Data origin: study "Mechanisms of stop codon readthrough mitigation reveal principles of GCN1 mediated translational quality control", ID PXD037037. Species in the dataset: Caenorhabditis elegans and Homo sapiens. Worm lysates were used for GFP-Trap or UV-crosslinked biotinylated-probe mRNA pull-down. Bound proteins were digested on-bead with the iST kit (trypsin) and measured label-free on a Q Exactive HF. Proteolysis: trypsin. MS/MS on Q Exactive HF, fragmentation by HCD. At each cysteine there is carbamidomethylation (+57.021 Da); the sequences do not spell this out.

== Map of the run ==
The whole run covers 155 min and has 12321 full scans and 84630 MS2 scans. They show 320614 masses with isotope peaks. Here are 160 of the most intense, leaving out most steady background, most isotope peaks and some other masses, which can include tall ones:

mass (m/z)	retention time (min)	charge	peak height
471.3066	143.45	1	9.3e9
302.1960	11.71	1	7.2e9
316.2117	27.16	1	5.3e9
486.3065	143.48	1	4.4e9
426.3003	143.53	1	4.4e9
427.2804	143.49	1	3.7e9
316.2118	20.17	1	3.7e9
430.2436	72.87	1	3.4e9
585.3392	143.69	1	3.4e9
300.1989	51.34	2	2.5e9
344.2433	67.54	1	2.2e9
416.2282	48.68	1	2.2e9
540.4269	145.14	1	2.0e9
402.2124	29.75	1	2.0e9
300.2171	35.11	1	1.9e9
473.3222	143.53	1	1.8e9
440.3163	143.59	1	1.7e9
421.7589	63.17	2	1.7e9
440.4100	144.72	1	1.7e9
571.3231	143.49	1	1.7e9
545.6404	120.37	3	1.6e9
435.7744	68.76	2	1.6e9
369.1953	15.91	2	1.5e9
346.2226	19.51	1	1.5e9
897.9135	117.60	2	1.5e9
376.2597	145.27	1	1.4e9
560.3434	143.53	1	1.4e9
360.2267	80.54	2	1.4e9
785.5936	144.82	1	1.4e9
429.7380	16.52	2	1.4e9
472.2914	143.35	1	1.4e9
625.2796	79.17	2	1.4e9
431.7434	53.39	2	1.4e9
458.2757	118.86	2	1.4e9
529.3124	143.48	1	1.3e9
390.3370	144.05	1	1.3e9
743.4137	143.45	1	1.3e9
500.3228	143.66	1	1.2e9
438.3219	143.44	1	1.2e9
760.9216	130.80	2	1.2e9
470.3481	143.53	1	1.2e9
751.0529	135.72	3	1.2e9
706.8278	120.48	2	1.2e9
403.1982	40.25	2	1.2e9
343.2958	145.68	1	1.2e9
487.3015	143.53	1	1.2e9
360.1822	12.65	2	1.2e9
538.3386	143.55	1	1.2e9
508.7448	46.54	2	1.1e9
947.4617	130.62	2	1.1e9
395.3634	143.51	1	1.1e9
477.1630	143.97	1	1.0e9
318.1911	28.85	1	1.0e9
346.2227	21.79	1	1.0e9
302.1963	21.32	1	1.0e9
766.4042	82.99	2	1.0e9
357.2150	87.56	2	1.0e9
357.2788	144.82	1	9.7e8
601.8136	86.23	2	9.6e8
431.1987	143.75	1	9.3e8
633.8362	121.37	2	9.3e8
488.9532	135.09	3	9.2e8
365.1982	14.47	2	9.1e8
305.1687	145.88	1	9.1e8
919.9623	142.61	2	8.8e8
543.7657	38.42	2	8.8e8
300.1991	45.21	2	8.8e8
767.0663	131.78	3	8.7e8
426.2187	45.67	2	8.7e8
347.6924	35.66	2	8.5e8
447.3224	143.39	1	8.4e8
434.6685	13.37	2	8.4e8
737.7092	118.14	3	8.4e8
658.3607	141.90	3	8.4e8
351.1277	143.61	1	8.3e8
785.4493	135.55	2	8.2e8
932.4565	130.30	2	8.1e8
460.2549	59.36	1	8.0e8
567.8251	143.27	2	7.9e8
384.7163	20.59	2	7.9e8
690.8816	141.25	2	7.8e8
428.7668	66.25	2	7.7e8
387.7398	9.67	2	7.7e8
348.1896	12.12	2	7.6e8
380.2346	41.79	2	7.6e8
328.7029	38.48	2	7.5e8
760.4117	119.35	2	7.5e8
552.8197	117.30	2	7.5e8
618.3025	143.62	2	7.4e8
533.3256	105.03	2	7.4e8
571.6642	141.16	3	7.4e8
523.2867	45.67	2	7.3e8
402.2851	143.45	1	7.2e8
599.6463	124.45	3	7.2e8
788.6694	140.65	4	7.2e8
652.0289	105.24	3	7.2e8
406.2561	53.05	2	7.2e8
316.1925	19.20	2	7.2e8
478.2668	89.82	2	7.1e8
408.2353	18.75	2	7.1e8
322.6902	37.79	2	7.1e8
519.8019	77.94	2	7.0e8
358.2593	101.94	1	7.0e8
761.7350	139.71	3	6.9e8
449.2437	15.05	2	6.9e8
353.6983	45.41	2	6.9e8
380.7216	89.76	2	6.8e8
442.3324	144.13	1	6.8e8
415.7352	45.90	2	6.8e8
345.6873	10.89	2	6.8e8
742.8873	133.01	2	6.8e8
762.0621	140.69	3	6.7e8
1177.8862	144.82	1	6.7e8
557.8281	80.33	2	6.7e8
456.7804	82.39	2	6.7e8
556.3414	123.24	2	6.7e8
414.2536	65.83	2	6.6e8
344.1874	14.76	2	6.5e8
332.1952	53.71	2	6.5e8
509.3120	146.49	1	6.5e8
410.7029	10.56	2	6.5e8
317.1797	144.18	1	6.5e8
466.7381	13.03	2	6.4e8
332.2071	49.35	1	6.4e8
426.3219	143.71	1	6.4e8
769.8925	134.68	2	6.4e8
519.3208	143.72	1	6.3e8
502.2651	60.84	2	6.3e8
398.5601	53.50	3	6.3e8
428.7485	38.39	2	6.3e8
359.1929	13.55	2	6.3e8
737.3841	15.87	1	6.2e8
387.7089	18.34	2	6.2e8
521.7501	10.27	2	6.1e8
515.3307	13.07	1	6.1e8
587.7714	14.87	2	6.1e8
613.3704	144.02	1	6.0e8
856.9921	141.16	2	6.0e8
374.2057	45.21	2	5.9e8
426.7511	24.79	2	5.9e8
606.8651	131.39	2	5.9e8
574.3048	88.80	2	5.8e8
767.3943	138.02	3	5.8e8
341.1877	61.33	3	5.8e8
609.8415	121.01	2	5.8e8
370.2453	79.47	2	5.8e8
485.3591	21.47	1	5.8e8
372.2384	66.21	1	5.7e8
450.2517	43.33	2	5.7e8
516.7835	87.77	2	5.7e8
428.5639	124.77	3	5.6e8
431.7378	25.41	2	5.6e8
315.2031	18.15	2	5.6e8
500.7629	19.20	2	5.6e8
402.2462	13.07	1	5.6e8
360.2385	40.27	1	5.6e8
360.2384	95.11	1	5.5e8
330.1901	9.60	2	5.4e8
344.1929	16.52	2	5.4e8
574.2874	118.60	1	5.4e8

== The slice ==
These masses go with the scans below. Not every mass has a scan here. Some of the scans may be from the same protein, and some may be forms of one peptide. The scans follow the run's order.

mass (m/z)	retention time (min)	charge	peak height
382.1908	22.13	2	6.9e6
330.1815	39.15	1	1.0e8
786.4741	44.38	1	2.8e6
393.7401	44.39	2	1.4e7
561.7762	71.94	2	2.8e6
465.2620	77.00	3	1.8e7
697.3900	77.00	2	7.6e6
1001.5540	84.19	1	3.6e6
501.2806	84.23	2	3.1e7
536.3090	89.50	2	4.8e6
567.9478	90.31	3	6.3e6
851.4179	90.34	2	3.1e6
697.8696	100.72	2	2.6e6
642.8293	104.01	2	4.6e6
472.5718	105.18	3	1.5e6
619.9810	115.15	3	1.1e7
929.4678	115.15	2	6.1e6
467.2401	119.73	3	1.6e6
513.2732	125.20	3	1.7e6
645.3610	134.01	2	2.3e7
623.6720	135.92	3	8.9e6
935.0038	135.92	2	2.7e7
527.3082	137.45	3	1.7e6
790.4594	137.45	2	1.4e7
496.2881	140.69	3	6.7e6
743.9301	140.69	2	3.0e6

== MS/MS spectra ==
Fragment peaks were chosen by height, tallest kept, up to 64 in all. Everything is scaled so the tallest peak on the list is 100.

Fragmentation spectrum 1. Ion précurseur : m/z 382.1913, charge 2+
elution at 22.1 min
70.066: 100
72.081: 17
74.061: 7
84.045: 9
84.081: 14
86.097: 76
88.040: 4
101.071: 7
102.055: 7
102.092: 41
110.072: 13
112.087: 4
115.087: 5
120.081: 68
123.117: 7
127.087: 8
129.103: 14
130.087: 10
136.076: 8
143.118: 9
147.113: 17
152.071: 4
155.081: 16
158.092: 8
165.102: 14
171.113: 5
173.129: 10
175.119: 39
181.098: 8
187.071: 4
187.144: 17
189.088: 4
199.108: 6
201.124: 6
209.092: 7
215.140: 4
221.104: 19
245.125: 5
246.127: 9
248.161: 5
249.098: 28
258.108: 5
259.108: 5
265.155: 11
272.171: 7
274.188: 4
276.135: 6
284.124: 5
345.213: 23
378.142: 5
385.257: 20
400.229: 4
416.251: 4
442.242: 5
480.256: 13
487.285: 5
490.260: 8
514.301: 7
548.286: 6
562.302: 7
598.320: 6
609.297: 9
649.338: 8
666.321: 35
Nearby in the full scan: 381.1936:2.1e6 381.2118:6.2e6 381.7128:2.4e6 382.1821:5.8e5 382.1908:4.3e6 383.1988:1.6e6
Assignments: [(175.119, "y1+"), (480.256, "y4+"), (609.297, "y5+"), (666.321, "y6+"), (155.081, "b2+"), (284.124, "b3+"), (158.092, "y1-NH3+"), (245.125, "y2-NH3+"), (127.087, "a2+"), (258.108, "internal-GEA"), (70.066, "P immonium"), (84.045, "E-H2O immonium"), (102.055, "E immonium"), (112.087, "R-NH3 immonium"), (120.081, "F immonium")]
Proposed peptides:
* PGEAFSR (90%)

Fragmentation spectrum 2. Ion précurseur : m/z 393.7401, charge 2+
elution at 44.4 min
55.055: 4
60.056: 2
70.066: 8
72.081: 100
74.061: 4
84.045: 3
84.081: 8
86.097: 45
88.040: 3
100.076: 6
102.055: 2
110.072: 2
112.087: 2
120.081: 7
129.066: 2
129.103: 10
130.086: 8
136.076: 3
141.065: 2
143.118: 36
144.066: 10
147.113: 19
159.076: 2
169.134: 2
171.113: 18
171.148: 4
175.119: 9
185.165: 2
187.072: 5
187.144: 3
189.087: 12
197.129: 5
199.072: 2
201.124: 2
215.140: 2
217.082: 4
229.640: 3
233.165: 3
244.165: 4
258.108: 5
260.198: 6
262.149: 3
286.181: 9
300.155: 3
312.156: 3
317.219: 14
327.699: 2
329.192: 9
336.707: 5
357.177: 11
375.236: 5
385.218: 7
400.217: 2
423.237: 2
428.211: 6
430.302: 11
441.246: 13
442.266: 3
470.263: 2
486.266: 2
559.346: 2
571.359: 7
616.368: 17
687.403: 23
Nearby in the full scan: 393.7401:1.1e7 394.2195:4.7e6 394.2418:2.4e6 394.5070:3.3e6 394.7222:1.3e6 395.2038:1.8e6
Assignments: [(147.113, "y1+"), (260.198, "y2+"), (317.219, "y3+"), (430.302, "y4+"), (559.346, "y5+"), (616.368, "y6+"), (687.403, "y7+"), (171.113, "b2+"), (357.177, "b4+"), (470.263, "b5+"), (129.103, "y1-H2O+"), (130.086, "y1-NH3+"), (143.118, "a2+"), (442.266, "a5+"), (129.066, "internal-AG"), (159.076, "internal-GE-CO"), (187.072, "internal-GE"), (258.108, "internal-AGE"), (300.155, "internal-GEI"), (72.081, "V immonium"), (84.045, "E-H2O immonium"), (84.081, "K-NH3 immonium"), (86.097, "L/I immonium"), (102.055, "E immonium")]
Proposed peptides:
* VAGEIGIK (99%)

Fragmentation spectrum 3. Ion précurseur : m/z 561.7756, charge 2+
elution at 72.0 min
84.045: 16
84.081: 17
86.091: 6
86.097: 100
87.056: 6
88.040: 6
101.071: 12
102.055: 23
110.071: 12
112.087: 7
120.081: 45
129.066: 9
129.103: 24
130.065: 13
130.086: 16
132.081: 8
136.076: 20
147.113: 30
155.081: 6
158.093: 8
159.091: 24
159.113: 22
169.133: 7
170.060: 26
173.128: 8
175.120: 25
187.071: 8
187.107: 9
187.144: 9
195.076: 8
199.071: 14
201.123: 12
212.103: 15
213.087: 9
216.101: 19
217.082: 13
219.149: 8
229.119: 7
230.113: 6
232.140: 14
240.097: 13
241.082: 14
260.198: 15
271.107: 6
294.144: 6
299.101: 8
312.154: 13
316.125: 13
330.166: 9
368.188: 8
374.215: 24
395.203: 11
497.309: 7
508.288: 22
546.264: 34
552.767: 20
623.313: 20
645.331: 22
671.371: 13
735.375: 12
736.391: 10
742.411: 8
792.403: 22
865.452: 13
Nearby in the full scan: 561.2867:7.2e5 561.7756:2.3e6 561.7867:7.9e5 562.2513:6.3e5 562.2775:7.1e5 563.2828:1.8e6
Assignments: [(175.120, "y1+"), (232.140, "y2+"), (395.203, "y3+"), (508.288, "y4+"), (623.313, "y5+"), (736.391, "y6+"), (158.093, "y1-NH3+"), (240.097, "b2-H2O+"), (241.082, "b2-NH3+"), (101.071, "a1+"), (230.113, "a2+"), (552.767, "parent-H2O++"), (84.045, "E-H2O immonium"), (86.097, "L/I immonium"), (88.040, "D immonium"), (102.055, "E immonium"), (112.087, "R-NH3 immonium"), (136.076, "Y immonium")]
Proposed peptides:
* QEELDLYGR (99%)

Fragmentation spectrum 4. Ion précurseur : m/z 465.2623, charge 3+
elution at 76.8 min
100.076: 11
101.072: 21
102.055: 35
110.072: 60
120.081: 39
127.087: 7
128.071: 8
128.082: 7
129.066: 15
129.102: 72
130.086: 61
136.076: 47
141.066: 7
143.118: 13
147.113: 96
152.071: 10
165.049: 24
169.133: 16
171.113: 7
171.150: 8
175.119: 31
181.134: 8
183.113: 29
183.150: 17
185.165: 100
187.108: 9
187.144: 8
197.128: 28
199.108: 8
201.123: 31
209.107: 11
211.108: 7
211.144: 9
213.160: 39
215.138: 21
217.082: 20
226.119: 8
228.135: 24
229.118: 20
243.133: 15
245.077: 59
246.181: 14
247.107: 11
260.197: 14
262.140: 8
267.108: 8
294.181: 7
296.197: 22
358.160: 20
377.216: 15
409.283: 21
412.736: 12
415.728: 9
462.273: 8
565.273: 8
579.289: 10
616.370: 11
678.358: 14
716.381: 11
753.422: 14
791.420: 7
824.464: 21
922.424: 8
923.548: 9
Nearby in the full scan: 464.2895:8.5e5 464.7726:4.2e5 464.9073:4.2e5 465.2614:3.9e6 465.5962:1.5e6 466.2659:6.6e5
Assignments: [(147.113, "y1+"), (246.181, "y2+"), (616.370, "y5+"), (753.422, "y6+"), (377.216, "y6++"), (824.464, "y7+"), (412.736, "y7++"), (923.548, "y8+"), (462.273, "y8++"), (229.118, "b2+"), (358.160, "b3+"), (129.102, "y1-H2O+"), (130.086, "y1-NH3+"), (211.108, "b2-H2O+"), (201.123, "a2+"), (101.072, "Q immonium"), (102.055, "E immonium"), (110.072, "H immonium")]
Proposed peptides:
* LDELVAHEQIVK (99%)

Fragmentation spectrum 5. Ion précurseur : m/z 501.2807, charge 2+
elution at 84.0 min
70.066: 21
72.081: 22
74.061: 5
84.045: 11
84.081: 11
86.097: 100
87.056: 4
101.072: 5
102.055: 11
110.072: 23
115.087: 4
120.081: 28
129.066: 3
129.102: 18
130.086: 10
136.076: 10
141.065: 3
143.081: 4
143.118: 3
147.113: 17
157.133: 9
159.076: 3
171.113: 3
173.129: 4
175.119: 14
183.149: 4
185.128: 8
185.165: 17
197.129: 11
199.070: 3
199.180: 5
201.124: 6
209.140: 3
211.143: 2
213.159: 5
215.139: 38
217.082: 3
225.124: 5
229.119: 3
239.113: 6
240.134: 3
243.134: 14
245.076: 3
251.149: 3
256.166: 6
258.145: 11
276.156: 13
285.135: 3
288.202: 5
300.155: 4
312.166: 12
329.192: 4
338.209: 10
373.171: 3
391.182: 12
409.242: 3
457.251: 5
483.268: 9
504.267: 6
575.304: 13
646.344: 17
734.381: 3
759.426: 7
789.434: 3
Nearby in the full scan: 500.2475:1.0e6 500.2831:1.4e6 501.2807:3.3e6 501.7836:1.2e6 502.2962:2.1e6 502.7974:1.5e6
Assignments: [(147.113, "y1+"), (276.156, "y2+"), (391.182, "y3+"), (504.267, "y4+"), (575.304, "y5+"), (646.344, "y6+"), (759.426, "y7+"), (243.134, "b2+"), (129.102, "y1-H2O+"), (130.086, "y1-NH3+"), (258.145, "y2-H2O+"), (373.171, "y3-H2O+"), (225.124, "b2-H2O+"), (338.209, "b3-H2O+"), (409.242, "b4-H2O+"), (102.055, "a1+"), (215.139, "a2+"), (115.087, "internal-AA-CO"), (143.081, "internal-AA"), (157.133, "internal-LA-CO"), (185.128, "internal-LA"), (201.124, "internal-ID-CO"), (217.082, "internal-DE-CO"), (229.119, "internal-ID"), (245.076, "internal-DE"), (256.166, "internal-LAA"), (300.155, "internal-AID"), (84.045, "E-H2O immonium"), (84.081, "K-NH3 immonium"), (86.097, "L/I immonium")]
Proposed peptides:
* ELLAAIDEK (99%)

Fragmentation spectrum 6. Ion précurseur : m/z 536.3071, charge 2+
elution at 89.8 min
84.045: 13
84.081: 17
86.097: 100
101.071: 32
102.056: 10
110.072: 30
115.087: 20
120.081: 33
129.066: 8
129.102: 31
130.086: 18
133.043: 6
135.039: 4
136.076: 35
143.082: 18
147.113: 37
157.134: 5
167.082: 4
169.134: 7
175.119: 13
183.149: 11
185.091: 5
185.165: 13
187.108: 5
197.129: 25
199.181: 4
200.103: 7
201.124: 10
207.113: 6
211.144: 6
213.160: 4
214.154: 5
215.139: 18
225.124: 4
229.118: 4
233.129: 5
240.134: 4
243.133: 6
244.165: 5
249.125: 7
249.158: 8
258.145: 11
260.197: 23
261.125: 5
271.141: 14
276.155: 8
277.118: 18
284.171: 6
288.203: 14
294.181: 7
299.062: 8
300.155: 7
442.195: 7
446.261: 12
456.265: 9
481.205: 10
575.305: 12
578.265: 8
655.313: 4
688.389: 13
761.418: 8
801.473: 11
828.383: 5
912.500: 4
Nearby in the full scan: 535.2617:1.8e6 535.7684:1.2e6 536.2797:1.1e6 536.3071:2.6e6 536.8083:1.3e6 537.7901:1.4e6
Assignments: [(147.113, "y1+"), (276.155, "y2+"), (446.261, "y4+"), (575.305, "y5+"), (688.389, "y6+"), (801.473, "y7+"), (143.082, "b2+"), (271.141, "b3+"), (129.102, "y1-H2O+"), (130.086, "y1-NH3+"), (258.145, "y2-H2O+"), (912.500, "y8-NH3+"), (456.265, "y8-H2O++"), (115.087, "a2+"), (300.155, "internal-LEG"), (84.045, "E-H2O immonium"), (84.081, "K-NH3 immonium"), (86.097, "L/I immonium"), (101.071, "Q immonium"), (102.056, "E immonium")]
Proposed peptides:
* AAQLLEGLEK (99%)

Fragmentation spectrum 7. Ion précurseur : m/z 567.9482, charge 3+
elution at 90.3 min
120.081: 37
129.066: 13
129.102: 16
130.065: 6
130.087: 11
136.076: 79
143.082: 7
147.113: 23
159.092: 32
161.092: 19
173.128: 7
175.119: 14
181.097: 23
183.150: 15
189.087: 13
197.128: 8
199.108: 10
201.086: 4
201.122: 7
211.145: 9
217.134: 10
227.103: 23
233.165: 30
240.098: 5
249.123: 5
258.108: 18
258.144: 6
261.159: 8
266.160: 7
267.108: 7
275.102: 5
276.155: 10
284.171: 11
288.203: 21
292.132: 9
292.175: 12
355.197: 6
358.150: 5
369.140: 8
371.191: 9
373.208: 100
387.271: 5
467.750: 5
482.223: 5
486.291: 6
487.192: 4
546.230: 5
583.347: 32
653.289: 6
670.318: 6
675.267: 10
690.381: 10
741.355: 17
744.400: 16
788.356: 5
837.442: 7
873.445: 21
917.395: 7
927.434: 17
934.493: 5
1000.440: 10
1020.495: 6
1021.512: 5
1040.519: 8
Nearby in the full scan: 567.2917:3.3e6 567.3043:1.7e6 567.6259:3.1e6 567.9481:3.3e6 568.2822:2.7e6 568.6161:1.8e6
Assignments: [(147.113, "y1+"), (284.171, "y2+"), (670.318, "y5+"), (741.355, "y6+"), (927.434, "y7+"), (1040.519, "y8+"), (292.132, "b2+"), (129.102, "y1-H2O+"), (130.087, "y1-NH3+"), (266.160, "y2-H2O+"), (653.289, "y5-NH3+"), (275.102, "b2-NH3+"), (240.098, "internal-GAE-H2O"), (258.108, "internal-GAE"), (371.191, "internal-GAEI"), (136.076, "Y immonium"), (159.092, "W immonium")]
Proposed peptides:
* YQGAEILWAQEEHK (99%)

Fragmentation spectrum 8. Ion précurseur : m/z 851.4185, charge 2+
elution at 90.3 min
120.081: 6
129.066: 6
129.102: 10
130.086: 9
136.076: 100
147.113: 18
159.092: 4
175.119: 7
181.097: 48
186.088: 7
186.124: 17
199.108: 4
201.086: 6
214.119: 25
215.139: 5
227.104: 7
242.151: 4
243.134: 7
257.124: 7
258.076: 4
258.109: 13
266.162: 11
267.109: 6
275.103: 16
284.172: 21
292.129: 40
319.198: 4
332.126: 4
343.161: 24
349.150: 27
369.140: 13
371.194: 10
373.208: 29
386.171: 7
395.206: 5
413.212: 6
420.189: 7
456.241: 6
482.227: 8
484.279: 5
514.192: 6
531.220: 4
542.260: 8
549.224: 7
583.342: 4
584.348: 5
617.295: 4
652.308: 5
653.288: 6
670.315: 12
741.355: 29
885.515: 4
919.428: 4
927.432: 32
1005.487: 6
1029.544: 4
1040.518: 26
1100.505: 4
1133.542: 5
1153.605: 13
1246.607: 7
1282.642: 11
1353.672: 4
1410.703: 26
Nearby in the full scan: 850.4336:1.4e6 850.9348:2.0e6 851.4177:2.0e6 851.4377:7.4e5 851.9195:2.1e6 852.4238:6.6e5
The same neutral mass as scan 7, in a different charge state and at about the same time. The peaks in common include scan 7's b2+, y1+, y2+, y5+, y6+, y7+ and y8+.
Assignments: [(147.113, "y1+"), (284.172, "y2+"), (413.212, "y3+"), (542.260, "y4+"), (670.315, "y5+"), (741.355, "y6+"), (927.432, "y7+"), (1040.518, "y8+"), (1153.605, "y9+"), (1282.642, "y10+"), (1353.672, "y11+"), (1410.703, "y12+"), (292.129, "b2+"), (349.150, "b3+"), (420.189, "b4+"), (549.224, "b5+"), (129.102, "y1-H2O+"), (130.086, "y1-NH3+"), (266.162, "y2-H2O+"), (395.206, "y3-H2O+"), (652.308, "y5-H2O+"), (653.288, "y5-NH3+"), (275.103, "b2-NH3+"), (332.126, "b3-NH3+"), (531.220, "b5-H2O+"), (129.066, "internal-GA"), (186.088, "internal-QG"), (201.086, "internal-AE"), (215.139, "internal-EI-CO"), (243.134, "internal-EI"), (257.124, "internal-QGA"), (258.109, "internal-QE"), (267.109, "internal-EH"), (371.194, "internal-GAEI"), (136.076, "Y immonium"), (159.092, "W immonium")]
Proposed peptides:
* YQGAEILWAQEEHK (99%)

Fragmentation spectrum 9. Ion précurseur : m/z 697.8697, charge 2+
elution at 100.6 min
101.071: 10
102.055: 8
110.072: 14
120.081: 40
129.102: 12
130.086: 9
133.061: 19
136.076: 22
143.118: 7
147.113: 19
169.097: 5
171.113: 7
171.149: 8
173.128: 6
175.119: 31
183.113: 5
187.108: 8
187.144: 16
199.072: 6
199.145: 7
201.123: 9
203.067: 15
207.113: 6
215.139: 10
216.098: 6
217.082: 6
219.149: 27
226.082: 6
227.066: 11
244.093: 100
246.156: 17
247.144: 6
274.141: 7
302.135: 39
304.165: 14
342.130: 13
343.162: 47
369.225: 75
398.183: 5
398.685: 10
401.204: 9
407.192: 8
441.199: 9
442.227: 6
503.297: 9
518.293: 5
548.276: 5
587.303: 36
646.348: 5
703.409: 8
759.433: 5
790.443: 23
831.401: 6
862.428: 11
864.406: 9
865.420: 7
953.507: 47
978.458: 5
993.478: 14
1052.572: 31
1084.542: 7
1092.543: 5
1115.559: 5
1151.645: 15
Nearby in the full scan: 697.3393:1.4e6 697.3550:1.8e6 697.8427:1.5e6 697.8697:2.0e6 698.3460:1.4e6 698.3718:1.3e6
Assignments: [(175.119, "y1+"), (503.297, "y5+"), (703.409, "y7+"), (790.443, "y8+"), (953.507, "y9+"), (1052.572, "y10+"), (1151.645, "y11+"), (244.093, "b2+"), (343.162, "b3+"), (442.227, "b4+"), (226.082, "b2-H2O+"), (227.066, "b2-NH3+"), (216.098, "a2+"), (101.071, "Q immonium"), (136.076, "Y immonium")]
Proposed peptides:
* DQVVYSSIGSAIR (99%)
Likely co-fragmented peptide: SDVVMFQPDEVK [z=2] - y1+ 147.113, b2+ 203.067, b3+ 302.135, b4+ 401.204, y5+ 587.303, y7+ 862.428, y8+ 993.478, y9+ 1092.543

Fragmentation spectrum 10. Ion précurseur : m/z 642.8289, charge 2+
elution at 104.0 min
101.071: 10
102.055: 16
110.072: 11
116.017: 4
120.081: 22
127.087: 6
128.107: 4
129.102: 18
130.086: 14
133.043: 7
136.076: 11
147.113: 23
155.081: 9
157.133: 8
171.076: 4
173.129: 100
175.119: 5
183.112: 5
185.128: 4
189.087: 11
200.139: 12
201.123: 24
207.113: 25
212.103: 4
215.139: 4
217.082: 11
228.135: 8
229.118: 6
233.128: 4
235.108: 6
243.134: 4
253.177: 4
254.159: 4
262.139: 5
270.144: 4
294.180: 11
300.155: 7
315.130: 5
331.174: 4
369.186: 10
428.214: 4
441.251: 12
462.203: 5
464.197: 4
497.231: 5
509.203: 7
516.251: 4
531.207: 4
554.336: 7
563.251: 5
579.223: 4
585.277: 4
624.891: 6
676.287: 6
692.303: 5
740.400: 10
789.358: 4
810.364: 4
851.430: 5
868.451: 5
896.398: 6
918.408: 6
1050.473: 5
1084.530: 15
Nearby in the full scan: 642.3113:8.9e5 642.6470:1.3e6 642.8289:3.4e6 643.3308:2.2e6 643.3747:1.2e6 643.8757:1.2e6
Assignments: [(147.113, "y1+"), (294.180, "y2+"), (441.251, "y3+"), (554.336, "y4+"), (740.400, "y6+"), (868.451, "y7+"), (1084.530, "y9+"), (201.123, "b2+"), (129.102, "y1-H2O+"), (130.086, "y1-NH3+"), (851.430, "y7-NH3+"), (183.112, "b2-H2O+"), (270.144, "b3-H2O+"), (173.129, "a2+"), (189.087, "internal-SE-CO"), (215.139, "internal-EI-CO"), (217.082, "internal-SE"), (243.134, "internal-EI"), (300.155, "internal-GEI"), (315.130, "internal-EQG"), (428.214, "internal-QGEI"), (101.071, "Q immonium"), (102.055, "E immonium"), (120.081, "F immonium")]
Proposed peptides:
* SISEQGEIFFK (99%)

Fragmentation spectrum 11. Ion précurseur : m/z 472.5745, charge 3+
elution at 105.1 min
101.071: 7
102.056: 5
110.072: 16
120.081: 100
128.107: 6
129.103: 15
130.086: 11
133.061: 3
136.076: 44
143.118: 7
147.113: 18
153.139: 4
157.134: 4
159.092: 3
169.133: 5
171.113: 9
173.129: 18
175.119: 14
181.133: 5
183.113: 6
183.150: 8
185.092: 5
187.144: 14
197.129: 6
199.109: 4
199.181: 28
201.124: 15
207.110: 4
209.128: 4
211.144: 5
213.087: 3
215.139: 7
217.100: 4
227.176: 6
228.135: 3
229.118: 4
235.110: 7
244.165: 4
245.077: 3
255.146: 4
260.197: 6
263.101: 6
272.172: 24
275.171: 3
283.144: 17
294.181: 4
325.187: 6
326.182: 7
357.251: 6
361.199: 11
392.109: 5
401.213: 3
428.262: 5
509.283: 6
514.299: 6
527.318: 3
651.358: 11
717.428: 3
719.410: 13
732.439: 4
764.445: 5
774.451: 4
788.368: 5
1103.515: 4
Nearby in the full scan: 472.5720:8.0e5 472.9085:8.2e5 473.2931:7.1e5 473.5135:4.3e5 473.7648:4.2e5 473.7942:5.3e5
Assignments: [(175.119, "y1+"), (272.172, "y2+"), (401.213, "y3+"), (514.299, "y4+"), (651.358, "y5+"), (326.182, "y5++"), (764.445, "y6+"), (263.101, "b2+"), (255.146, "y2-NH3+"), (235.110, "a2+"), (392.109, "internal-DEM[+15.9949]"), (102.056, "E immonium"), (110.072, "H immonium"), (120.081, "F immonium")]
Proposed peptides:
* FDEM[+15.9949]LLHLEPR (99%)

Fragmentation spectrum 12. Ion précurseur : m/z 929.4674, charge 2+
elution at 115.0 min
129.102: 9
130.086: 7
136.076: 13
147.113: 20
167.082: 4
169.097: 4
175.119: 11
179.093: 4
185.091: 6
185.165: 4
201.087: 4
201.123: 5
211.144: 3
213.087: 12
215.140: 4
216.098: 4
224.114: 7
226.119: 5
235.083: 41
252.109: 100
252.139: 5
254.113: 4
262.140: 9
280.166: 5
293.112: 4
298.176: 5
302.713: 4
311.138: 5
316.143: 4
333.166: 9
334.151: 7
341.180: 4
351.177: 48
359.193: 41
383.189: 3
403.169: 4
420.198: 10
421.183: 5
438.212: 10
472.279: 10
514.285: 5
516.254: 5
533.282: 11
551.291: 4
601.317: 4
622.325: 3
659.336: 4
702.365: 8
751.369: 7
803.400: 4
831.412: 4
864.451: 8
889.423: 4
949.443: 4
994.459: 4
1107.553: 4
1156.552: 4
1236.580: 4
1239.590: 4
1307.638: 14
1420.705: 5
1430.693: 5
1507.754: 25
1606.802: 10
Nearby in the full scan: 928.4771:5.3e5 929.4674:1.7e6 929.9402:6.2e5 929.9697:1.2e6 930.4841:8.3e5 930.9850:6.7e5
Assignments: [(147.113, "y1+"), (262.140, "y2+"), (359.193, "y3+"), (472.279, "y4+"), (601.317, "y5+"), (702.365, "y6+"), (831.412, "y7+"), (994.459, "y8+"), (1107.553, "y9+"), (1236.580, "y10+"), (1307.638, "y11+"), (1420.705, "y12+"), (1507.754, "y13+"), (1606.802, "y14+"), (252.109, "b2+"), (351.177, "b3+"), (438.212, "b4+"), (551.291, "b5+"), (622.325, "b6+"), (751.369, "b7+"), (864.451, "b8+"), (1156.552, "b10+"), (129.102, "y1-H2O+"), (130.086, "y1-NH3+"), (341.180, "y3-H2O+"), (235.083, "b2-NH3+"), (333.166, "b3-H2O+"), (334.151, "b3-NH3+"), (420.198, "b4-H2O+"), (421.183, "b4-NH3+"), (533.282, "b5-H2O+"), (1239.590, "b11-H2O+"), (224.114, "a2+"), (185.091, "internal-PD-CO"), (201.087, "internal-AE"), (201.123, "internal-SI"), (211.144, "internal-LP"), (213.087, "internal-PD"), (293.112, "internal-YE"), (136.076, "Y immonium")]
Proposed peptides:
* NHVSIAELYETELPDK (99%)

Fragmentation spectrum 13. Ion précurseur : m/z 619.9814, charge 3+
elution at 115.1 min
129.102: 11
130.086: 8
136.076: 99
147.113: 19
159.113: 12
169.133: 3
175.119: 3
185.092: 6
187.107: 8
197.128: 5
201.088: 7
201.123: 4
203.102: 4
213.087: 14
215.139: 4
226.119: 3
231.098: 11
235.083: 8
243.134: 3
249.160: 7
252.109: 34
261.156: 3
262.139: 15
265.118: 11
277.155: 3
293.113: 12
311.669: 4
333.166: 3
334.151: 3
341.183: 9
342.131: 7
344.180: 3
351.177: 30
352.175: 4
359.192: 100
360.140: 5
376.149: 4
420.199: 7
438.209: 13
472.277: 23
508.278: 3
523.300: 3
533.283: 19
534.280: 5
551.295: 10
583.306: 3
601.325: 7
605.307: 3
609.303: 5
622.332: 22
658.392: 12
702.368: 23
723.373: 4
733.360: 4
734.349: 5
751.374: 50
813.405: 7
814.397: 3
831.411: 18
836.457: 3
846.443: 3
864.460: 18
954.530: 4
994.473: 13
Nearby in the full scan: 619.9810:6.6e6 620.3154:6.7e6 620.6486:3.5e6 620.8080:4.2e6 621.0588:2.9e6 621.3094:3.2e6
The same neutral mass as scan 12, at another charge and at about the same time. Recurring here: scan 12's y1+, y2+, y3+, y4+, y5+, y6+, y7+ and y8+.
Assignments: [(147.113, "y1+"), (262.139, "y2+"), (359.192, "y3+"), (472.277, "y4+"), (601.325, "y5+"), (702.368, "y6+"), (831.411, "y7+"), (994.473, "y8+"), (252.109, "b2+"), (351.177, "b3+"), (438.209, "b4+"), (551.295, "b5+"), (622.332, "b6+"), (311.669, "b6++"), (751.374, "b7+"), (864.460, "b8+"), (129.102, "y1-H2O+"), (130.086, "y1-NH3+"), (341.183, "y3-H2O+"), (583.306, "y5-H2O+"), (813.405, "y7-H2O+"), (235.083, "b2-NH3+"), (333.166, "b3-H2O+"), (334.151, "b3-NH3+"), (420.199, "b4-H2O+"), (533.283, "b5-H2O+"), (605.307, "b6-NH3+"), (733.360, "b7-H2O+"), (734.349, "b7-NH3+"), (846.443, "b8-H2O+"), (523.300, "a5+"), (836.457, "a8+"), (159.113, "internal-VS-CO"), (185.092, "internal-PD-CO"), (187.107, "internal-VS"), (201.088, "internal-AE"), (201.123, "internal-SI"), (203.102, "internal-ET-CO"), (213.087, "internal-PD"), (215.139, "internal-EL-CO"), (231.098, "internal-ET"), (243.134, "internal-EL"), (249.160, "internal-LY-CO"), (265.118, "internal-YE-CO"), (277.155, "internal-LY"), (293.113, "internal-YE"), (342.131, "internal-ETE-H2O"), (344.180, "internal-TEL"), (360.140, "internal-ETE"), (136.076, "Y immonium")]
Proposed peptides:
* NHVSIAELYETELPDK (99%)

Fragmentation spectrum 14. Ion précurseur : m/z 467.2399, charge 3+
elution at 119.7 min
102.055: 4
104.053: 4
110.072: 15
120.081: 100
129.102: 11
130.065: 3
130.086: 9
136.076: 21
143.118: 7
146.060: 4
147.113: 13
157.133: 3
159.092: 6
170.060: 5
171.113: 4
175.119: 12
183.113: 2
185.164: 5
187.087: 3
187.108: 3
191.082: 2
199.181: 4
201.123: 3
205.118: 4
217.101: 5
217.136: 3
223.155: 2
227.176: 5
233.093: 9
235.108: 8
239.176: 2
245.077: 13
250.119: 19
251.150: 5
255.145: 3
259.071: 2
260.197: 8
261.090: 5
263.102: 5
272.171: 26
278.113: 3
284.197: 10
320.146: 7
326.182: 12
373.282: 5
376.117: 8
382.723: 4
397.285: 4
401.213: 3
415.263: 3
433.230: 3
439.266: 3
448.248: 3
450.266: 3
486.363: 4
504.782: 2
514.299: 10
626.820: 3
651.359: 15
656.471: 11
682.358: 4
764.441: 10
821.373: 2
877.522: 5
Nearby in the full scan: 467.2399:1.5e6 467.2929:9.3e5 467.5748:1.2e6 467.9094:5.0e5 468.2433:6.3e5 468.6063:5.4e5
Compared with scan 11, this peptide measures about 16.00 Da lighter. The peaks in common include that scan's b2+, y1+, y2+, y3+, y4+, y5+, y5++ and y6+.
Assignments: [(175.119, "y1+"), (272.171, "y2+"), (401.213, "y3+"), (514.299, "y4+"), (651.359, "y5+"), (326.182, "y5++"), (764.441, "y6+"), (382.723, "y6++"), (877.522, "y7+"), (439.266, "y7++"), (504.782, "y8++"), (626.820, "y10++"), (263.102, "b2+"), (255.145, "y2-NH3+"), (235.108, "a2+"), (199.181, "internal-LL-CO"), (223.155, "internal-LH-CO"), (227.176, "internal-LL"), (233.093, "internal-EM-CO"), (245.077, "internal-DE"), (251.150, "internal-LH"), (261.090, "internal-EM"), (376.117, "internal-DEM"), (102.055, "E immonium"), (104.053, "M immonium"), (110.072, "H immonium"), (120.081, "F immonium")]
Proposed peptides:
* FDEMLLHLEPR (99%)

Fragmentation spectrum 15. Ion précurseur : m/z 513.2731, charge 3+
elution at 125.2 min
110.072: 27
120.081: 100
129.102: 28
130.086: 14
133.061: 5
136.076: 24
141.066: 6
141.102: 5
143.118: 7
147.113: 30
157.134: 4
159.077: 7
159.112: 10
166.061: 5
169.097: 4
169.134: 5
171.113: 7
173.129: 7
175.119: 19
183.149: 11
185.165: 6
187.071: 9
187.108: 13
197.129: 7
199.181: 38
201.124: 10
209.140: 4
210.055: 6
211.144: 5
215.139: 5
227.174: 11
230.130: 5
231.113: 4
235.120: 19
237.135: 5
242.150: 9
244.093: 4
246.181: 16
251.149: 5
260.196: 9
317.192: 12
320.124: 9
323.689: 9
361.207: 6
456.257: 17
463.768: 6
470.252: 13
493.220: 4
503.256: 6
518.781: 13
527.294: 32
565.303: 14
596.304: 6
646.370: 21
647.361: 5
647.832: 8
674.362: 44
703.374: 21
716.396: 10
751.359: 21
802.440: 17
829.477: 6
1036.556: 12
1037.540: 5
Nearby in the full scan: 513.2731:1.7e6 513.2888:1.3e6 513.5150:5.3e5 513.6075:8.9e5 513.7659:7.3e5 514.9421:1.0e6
Assignments: [(147.113, "y1+"), (246.181, "y2+"), (361.207, "y3+"), (565.303, "y5+"), (751.359, "y7+"), (456.257, "b4+"), (527.294, "b5+"), (674.362, "b6+"), (129.102, "y1-H2O+"), (130.086, "y1-NH3+"), (646.370, "a6+"), (244.093, "internal-GEG"), (320.124, "internal-GFD"), (120.081, "F immonium")]
Proposed peptides:
* ARIDAFLGEGFDVK (99%)
Likely co-fragmented peptide: LLQFPHVSIADAAR [z=3] - y1+ 175.119, b2+ 227.174, y3+ 317.192, y5+ 503.256, y7+ 703.374, y8+ 802.440, y10+ 1036.556

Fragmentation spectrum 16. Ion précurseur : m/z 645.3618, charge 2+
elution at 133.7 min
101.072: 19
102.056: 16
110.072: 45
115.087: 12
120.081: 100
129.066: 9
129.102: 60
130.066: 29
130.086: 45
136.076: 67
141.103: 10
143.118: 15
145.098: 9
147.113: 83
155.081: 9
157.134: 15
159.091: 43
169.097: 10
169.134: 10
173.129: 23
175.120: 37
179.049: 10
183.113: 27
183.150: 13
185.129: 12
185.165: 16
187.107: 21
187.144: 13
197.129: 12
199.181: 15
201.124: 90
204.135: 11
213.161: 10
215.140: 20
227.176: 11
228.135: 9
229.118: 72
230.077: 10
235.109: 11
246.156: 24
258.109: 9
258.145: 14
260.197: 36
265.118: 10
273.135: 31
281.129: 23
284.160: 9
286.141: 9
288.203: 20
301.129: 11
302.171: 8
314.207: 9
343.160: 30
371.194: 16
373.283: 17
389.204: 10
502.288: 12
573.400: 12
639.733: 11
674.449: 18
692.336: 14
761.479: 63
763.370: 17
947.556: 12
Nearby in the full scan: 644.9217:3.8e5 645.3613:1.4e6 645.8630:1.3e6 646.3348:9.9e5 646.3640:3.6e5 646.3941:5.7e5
Assignments: [(147.113, "y1+"), (260.197, "y2+"), (373.283, "y3+"), (573.400, "y5+"), (674.449, "y6+"), (761.479, "y7+"), (947.556, "y8+"), (229.118, "b2+"), (343.160, "b3+"), (129.102, "y1-H2O+"), (130.086, "y1-NH3+"), (201.124, "a2+"), (284.160, "internal-TSL-H2O"), (302.171, "internal-TSL"), (314.207, "internal-SLL"), (389.204, "internal-STSL"), (159.091, "W immonium")]
Proposed peptides:
* LDNWSTSLLLK (99%)

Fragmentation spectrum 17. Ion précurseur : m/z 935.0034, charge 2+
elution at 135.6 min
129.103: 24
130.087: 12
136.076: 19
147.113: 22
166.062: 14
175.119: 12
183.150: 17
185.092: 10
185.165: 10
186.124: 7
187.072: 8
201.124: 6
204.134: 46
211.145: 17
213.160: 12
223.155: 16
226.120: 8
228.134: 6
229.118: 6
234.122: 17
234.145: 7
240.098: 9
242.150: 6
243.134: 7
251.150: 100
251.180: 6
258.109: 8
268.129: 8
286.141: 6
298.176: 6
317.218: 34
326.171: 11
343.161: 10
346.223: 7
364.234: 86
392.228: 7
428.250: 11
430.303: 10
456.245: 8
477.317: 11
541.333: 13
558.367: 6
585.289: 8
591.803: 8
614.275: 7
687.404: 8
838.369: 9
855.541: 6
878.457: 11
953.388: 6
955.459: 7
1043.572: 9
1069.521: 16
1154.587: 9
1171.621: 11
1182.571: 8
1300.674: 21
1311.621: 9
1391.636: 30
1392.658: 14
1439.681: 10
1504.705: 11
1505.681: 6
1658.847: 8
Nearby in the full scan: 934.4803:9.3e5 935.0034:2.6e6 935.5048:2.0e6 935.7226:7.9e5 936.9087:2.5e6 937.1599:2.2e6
Assignments: [(147.113, "y1+"), (204.134, "y2+"), (317.218, "y3+"), (430.303, "y4+"), (558.367, "y5+"), (687.404, "y6+"), (1043.572, "y9+"), (1171.621, "y10+"), (1300.674, "y11+"), (1658.847, "y15+"), (878.457, "y16++"), (211.145, "b2+"), (298.176, "b3+"), (456.245, "b5+"), (955.459, "b9+"), (1069.521, "b10+"), (1311.621, "b12+"), (1439.681, "b13+"), (129.103, "y1-H2O+"), (130.087, "y1-NH3+"), (186.124, "y2-H2O+"), (541.333, "y5-NH3+"), (1154.587, "y10-NH3+"), (183.150, "a2+"), (428.250, "a5+"), (268.129, "internal-PST-H2O"), (286.141, "internal-PST"), (343.161, "internal-PSTG"), (585.289, "internal-PSTGIE")]
Proposed peptides:
* LPSTGIEQENIEQIIGK (99%)

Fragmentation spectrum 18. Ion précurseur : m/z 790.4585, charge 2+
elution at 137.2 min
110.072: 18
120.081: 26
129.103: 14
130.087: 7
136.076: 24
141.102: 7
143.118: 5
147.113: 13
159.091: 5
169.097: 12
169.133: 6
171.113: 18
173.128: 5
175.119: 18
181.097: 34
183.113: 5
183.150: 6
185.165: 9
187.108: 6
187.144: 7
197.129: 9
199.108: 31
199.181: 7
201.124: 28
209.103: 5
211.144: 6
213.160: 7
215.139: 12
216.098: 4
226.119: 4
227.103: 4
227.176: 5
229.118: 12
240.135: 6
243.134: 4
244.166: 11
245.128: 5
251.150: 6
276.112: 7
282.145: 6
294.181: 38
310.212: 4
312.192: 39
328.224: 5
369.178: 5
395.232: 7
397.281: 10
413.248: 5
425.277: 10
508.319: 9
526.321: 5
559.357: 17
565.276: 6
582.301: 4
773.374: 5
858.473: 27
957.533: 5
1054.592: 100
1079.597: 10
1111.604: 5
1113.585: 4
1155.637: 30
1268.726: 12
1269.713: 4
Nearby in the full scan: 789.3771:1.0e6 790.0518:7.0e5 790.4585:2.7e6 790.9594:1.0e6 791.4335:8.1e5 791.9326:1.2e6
Assignments: [(175.119, "y1+"), (559.357, "y5+"), (858.473, "y8+"), (957.533, "y9+"), (1054.592, "y10+"), (1155.637, "y11+"), (1268.726, "y12+"), (199.108, "b2+"), (312.192, "b3+"), (425.277, "b4+"), (526.321, "b5+"), (245.128, "y2-NH3+"), (181.097, "b2-H2O+"), (294.181, "b3-H2O+"), (508.319, "b5-H2O+"), (171.113, "a2+"), (397.281, "a4+"), (169.133, "internal-PV-CO"), (173.128, "internal-IS-CO"), (183.113, "internal-IS-H2O"), (187.144, "internal-TL-CO"), (197.129, "internal-PV"), (199.181, "internal-LL-CO"), (201.124, "internal-IS"), (215.139, "internal-TL"), (227.176, "internal-LL"), (229.118, "internal-DI"), (310.212, "internal-TLL-H2O"), (328.224, "internal-TLL"), (395.232, "internal-TPVP")]
Proposed peptides:
* PTLLTPVPSDIAISR (99%)

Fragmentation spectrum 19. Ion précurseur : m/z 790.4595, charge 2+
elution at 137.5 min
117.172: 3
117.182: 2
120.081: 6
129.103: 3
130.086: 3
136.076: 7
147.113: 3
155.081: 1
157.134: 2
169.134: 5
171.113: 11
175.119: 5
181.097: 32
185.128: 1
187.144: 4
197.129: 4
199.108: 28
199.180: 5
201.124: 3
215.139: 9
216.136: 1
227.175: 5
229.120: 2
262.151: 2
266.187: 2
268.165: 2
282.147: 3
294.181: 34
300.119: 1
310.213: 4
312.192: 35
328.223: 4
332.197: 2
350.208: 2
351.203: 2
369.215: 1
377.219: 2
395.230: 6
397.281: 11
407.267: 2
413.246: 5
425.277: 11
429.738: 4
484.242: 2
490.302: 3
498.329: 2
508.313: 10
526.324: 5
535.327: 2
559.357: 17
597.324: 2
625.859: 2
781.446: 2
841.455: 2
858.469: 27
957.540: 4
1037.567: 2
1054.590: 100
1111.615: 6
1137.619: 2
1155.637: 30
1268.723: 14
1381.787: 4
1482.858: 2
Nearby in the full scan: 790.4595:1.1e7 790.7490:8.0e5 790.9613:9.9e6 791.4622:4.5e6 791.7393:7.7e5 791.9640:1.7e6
Same precursor as scan 18 and at about the same time. Shared peaks include scan 18's b5+, y1+, y5+, y8+, y9+, y10+, y11+ and y12+.
Assignments: [(175.119, "y1+"), (262.151, "y2+"), (559.357, "y5+"), (858.469, "y8+"), (429.738, "y8++"), (957.540, "y9+"), (1054.590, "y10+"), (1155.637, "y11+"), (1268.723, "y12+"), (1482.858, "y14+"), (199.108, "b2+"), (312.192, "b3+"), (425.277, "b4+"), (526.324, "b5+"), (1037.567, "y10-NH3+"), (1137.619, "y11-H2O+"), (625.859, "y12-H2O++"), (181.097, "b2-H2O+"), (294.181, "b3-H2O+"), (407.267, "b4-H2O+"), (508.313, "b5-H2O+"), (171.113, "a2+"), (397.281, "a4+"), (498.329, "a5+"), (781.446, "parent-H2O++"), (157.134, "internal-IA-CO"), (169.134, "internal-PV-CO"), (185.128, "internal-IA"), (187.144, "internal-TL-CO"), (197.129, "internal-PV"), (199.180, "internal-LL-CO"), (201.124, "internal-IS"), (215.139, "internal-TL"), (227.175, "internal-LL"), (229.120, "internal-DI"), (300.119, "internal-PSD"), (310.213, "internal-TLL-H2O"), (328.223, "internal-TLL"), (395.230, "internal-TPVP"), (484.242, "internal-PSDIA"), (597.324, "internal-PSDIAI")]
Proposed peptides:
* PTLLTPVPSDIAISR (99%)

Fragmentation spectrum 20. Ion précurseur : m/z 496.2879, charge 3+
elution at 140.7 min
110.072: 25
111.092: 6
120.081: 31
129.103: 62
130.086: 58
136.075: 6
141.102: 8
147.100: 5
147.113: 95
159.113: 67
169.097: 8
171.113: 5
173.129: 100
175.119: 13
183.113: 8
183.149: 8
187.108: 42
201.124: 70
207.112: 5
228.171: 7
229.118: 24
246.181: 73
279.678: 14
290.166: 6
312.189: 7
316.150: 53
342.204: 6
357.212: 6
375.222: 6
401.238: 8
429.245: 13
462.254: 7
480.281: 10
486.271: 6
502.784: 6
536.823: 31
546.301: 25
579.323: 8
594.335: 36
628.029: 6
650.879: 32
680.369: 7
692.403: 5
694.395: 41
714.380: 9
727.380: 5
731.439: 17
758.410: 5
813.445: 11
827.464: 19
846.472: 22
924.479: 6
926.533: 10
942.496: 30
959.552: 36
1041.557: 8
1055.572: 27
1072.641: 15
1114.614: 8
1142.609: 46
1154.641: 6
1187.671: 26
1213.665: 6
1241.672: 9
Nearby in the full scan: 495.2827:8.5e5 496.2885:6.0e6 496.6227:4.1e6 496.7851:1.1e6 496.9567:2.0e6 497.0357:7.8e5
Assignments: [(147.113, "y1+"), (246.181, "y2+"), (375.222, "y3+"), (462.254, "y4+"), (731.439, "y6+"), (846.472, "y7+"), (959.552, "y8+"), (480.281, "y8++"), (1072.641, "y9+"), (536.823, "y9++"), (1187.671, "y10+"), (594.335, "y10++"), (650.879, "y11++"), (694.395, "y12++"), (187.108, "b2+"), (1241.672, "b11+"), (129.103, "y1-H2O+"), (130.086, "y1-NH3+"), (228.171, "y2-H2O+"), (357.212, "y3-H2O+"), (169.097, "b2-H2O+"), (159.113, "a2+"), (173.129, "internal-SL-CO"), (183.113, "internal-SL-H2O"), (201.124, "internal-SL"), (229.118, "internal-LD"), (316.150, "internal-SLD"), (342.204, "internal-LDI"), (486.271, "internal-RLSE")]
Proposed peptides:
* VSLDILDRLSEVK (99%)

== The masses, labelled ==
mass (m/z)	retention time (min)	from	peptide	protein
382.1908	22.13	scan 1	PGEAFSR	C45G9.5
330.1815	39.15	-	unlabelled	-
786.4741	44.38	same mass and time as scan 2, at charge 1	VAGEIGIK	formate--tetrahydrofolate ligase (Q21284)
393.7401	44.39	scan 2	VAGEIGIK	formate--tetrahydrofolate ligase (Q21284)
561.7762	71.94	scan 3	QEELDLYGR	formate--tetrahydrofolate ligase (Q21284)
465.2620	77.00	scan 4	LDELVAHEQIVK	F44B9.8
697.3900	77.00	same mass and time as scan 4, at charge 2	LDELVAHEQIVK	F44B9.8
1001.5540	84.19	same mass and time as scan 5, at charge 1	ELLAAIDEK	snap-1
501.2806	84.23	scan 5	ELLAAIDEK	snap-1
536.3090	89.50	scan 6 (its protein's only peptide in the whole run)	AAQLLEGLEK	msh-2 (rests on one peptide)
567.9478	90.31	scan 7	YQGAEILWAQEEHK	ogdh-1
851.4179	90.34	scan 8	YQGAEILWAQEEHK	ogdh-1
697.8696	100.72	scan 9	DQVVYSSIGSAIR	Ground-like domain-containing protein (Q21635)
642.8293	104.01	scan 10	SISEQGEIFFK	Ground-like domain-containing protein (Q21635)
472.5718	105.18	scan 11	FDEM[+15.9949]LLHLEPR	C45G9.5
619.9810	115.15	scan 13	NHVSIAELYETELPDK	snap-1
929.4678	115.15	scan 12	NHVSIAELYETELPDK	snap-1
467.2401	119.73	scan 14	FDEMLLHLEPR	C45G9.5
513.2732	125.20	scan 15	ARIDAFLGEGFDVK	C45G9.5
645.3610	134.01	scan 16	LDNWSTSLLLK	snap-1
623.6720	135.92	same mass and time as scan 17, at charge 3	LPSTGIEQENIEQIIGK	ogdh-1
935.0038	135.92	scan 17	LPSTGIEQENIEQIIGK	ogdh-1
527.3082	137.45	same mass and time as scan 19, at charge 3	PTLLTPVPSDIAISR	formate--tetrahydrofolate ligase (Q21284)
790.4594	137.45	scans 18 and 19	PTLLTPVPSDIAISR	formate--tetrahydrofolate ligase (Q21284)
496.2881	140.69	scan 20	VSLDILDRLSEVK	formate--tetrahydrofolate ligase (Q21284)
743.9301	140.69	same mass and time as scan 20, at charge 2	VSLDILDRLSEVK	formate--tetrahydrofolate ligase (Q21284)

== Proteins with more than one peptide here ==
- Scans 1, 11, 14 and 15: 3 peptides of Uncharacterized protein C45G9.5 (C45G9.5, Q09278). These scans cover residues 14-24, 160-166 and 252-265 of its 316 residues.
- Scans 2, 3, 18, 19 and 20: 4 peptides of formate--tetrahydrofolate ligase (CELE_K07E3.4, Q21284). These scans cover residues 11-25, 35-51 and 56-68 of its 640 residues.
- Scans 5, 12, 13 and 16: 3 peptides of Alpha-soluble NSF attachment protein (snap-1, Q18921). These scans cover residues 122-137, 245-253 and 271-281 of its 295 residues.
- Scans 7, 8 and 17: 2 peptides of 2-oxoglutarate dehydrogenase, mitochondrial (ogdh-1, O61199). These scans cover residues 605-621 and 950-963 of its 1029 residues.
- Scans 9 and 10: 2 peptides of Ground-like domain-containing protein (CELE_R02D5.3, Q21635). These scans cover residues 152-164 and 172-182 of its 258 residues.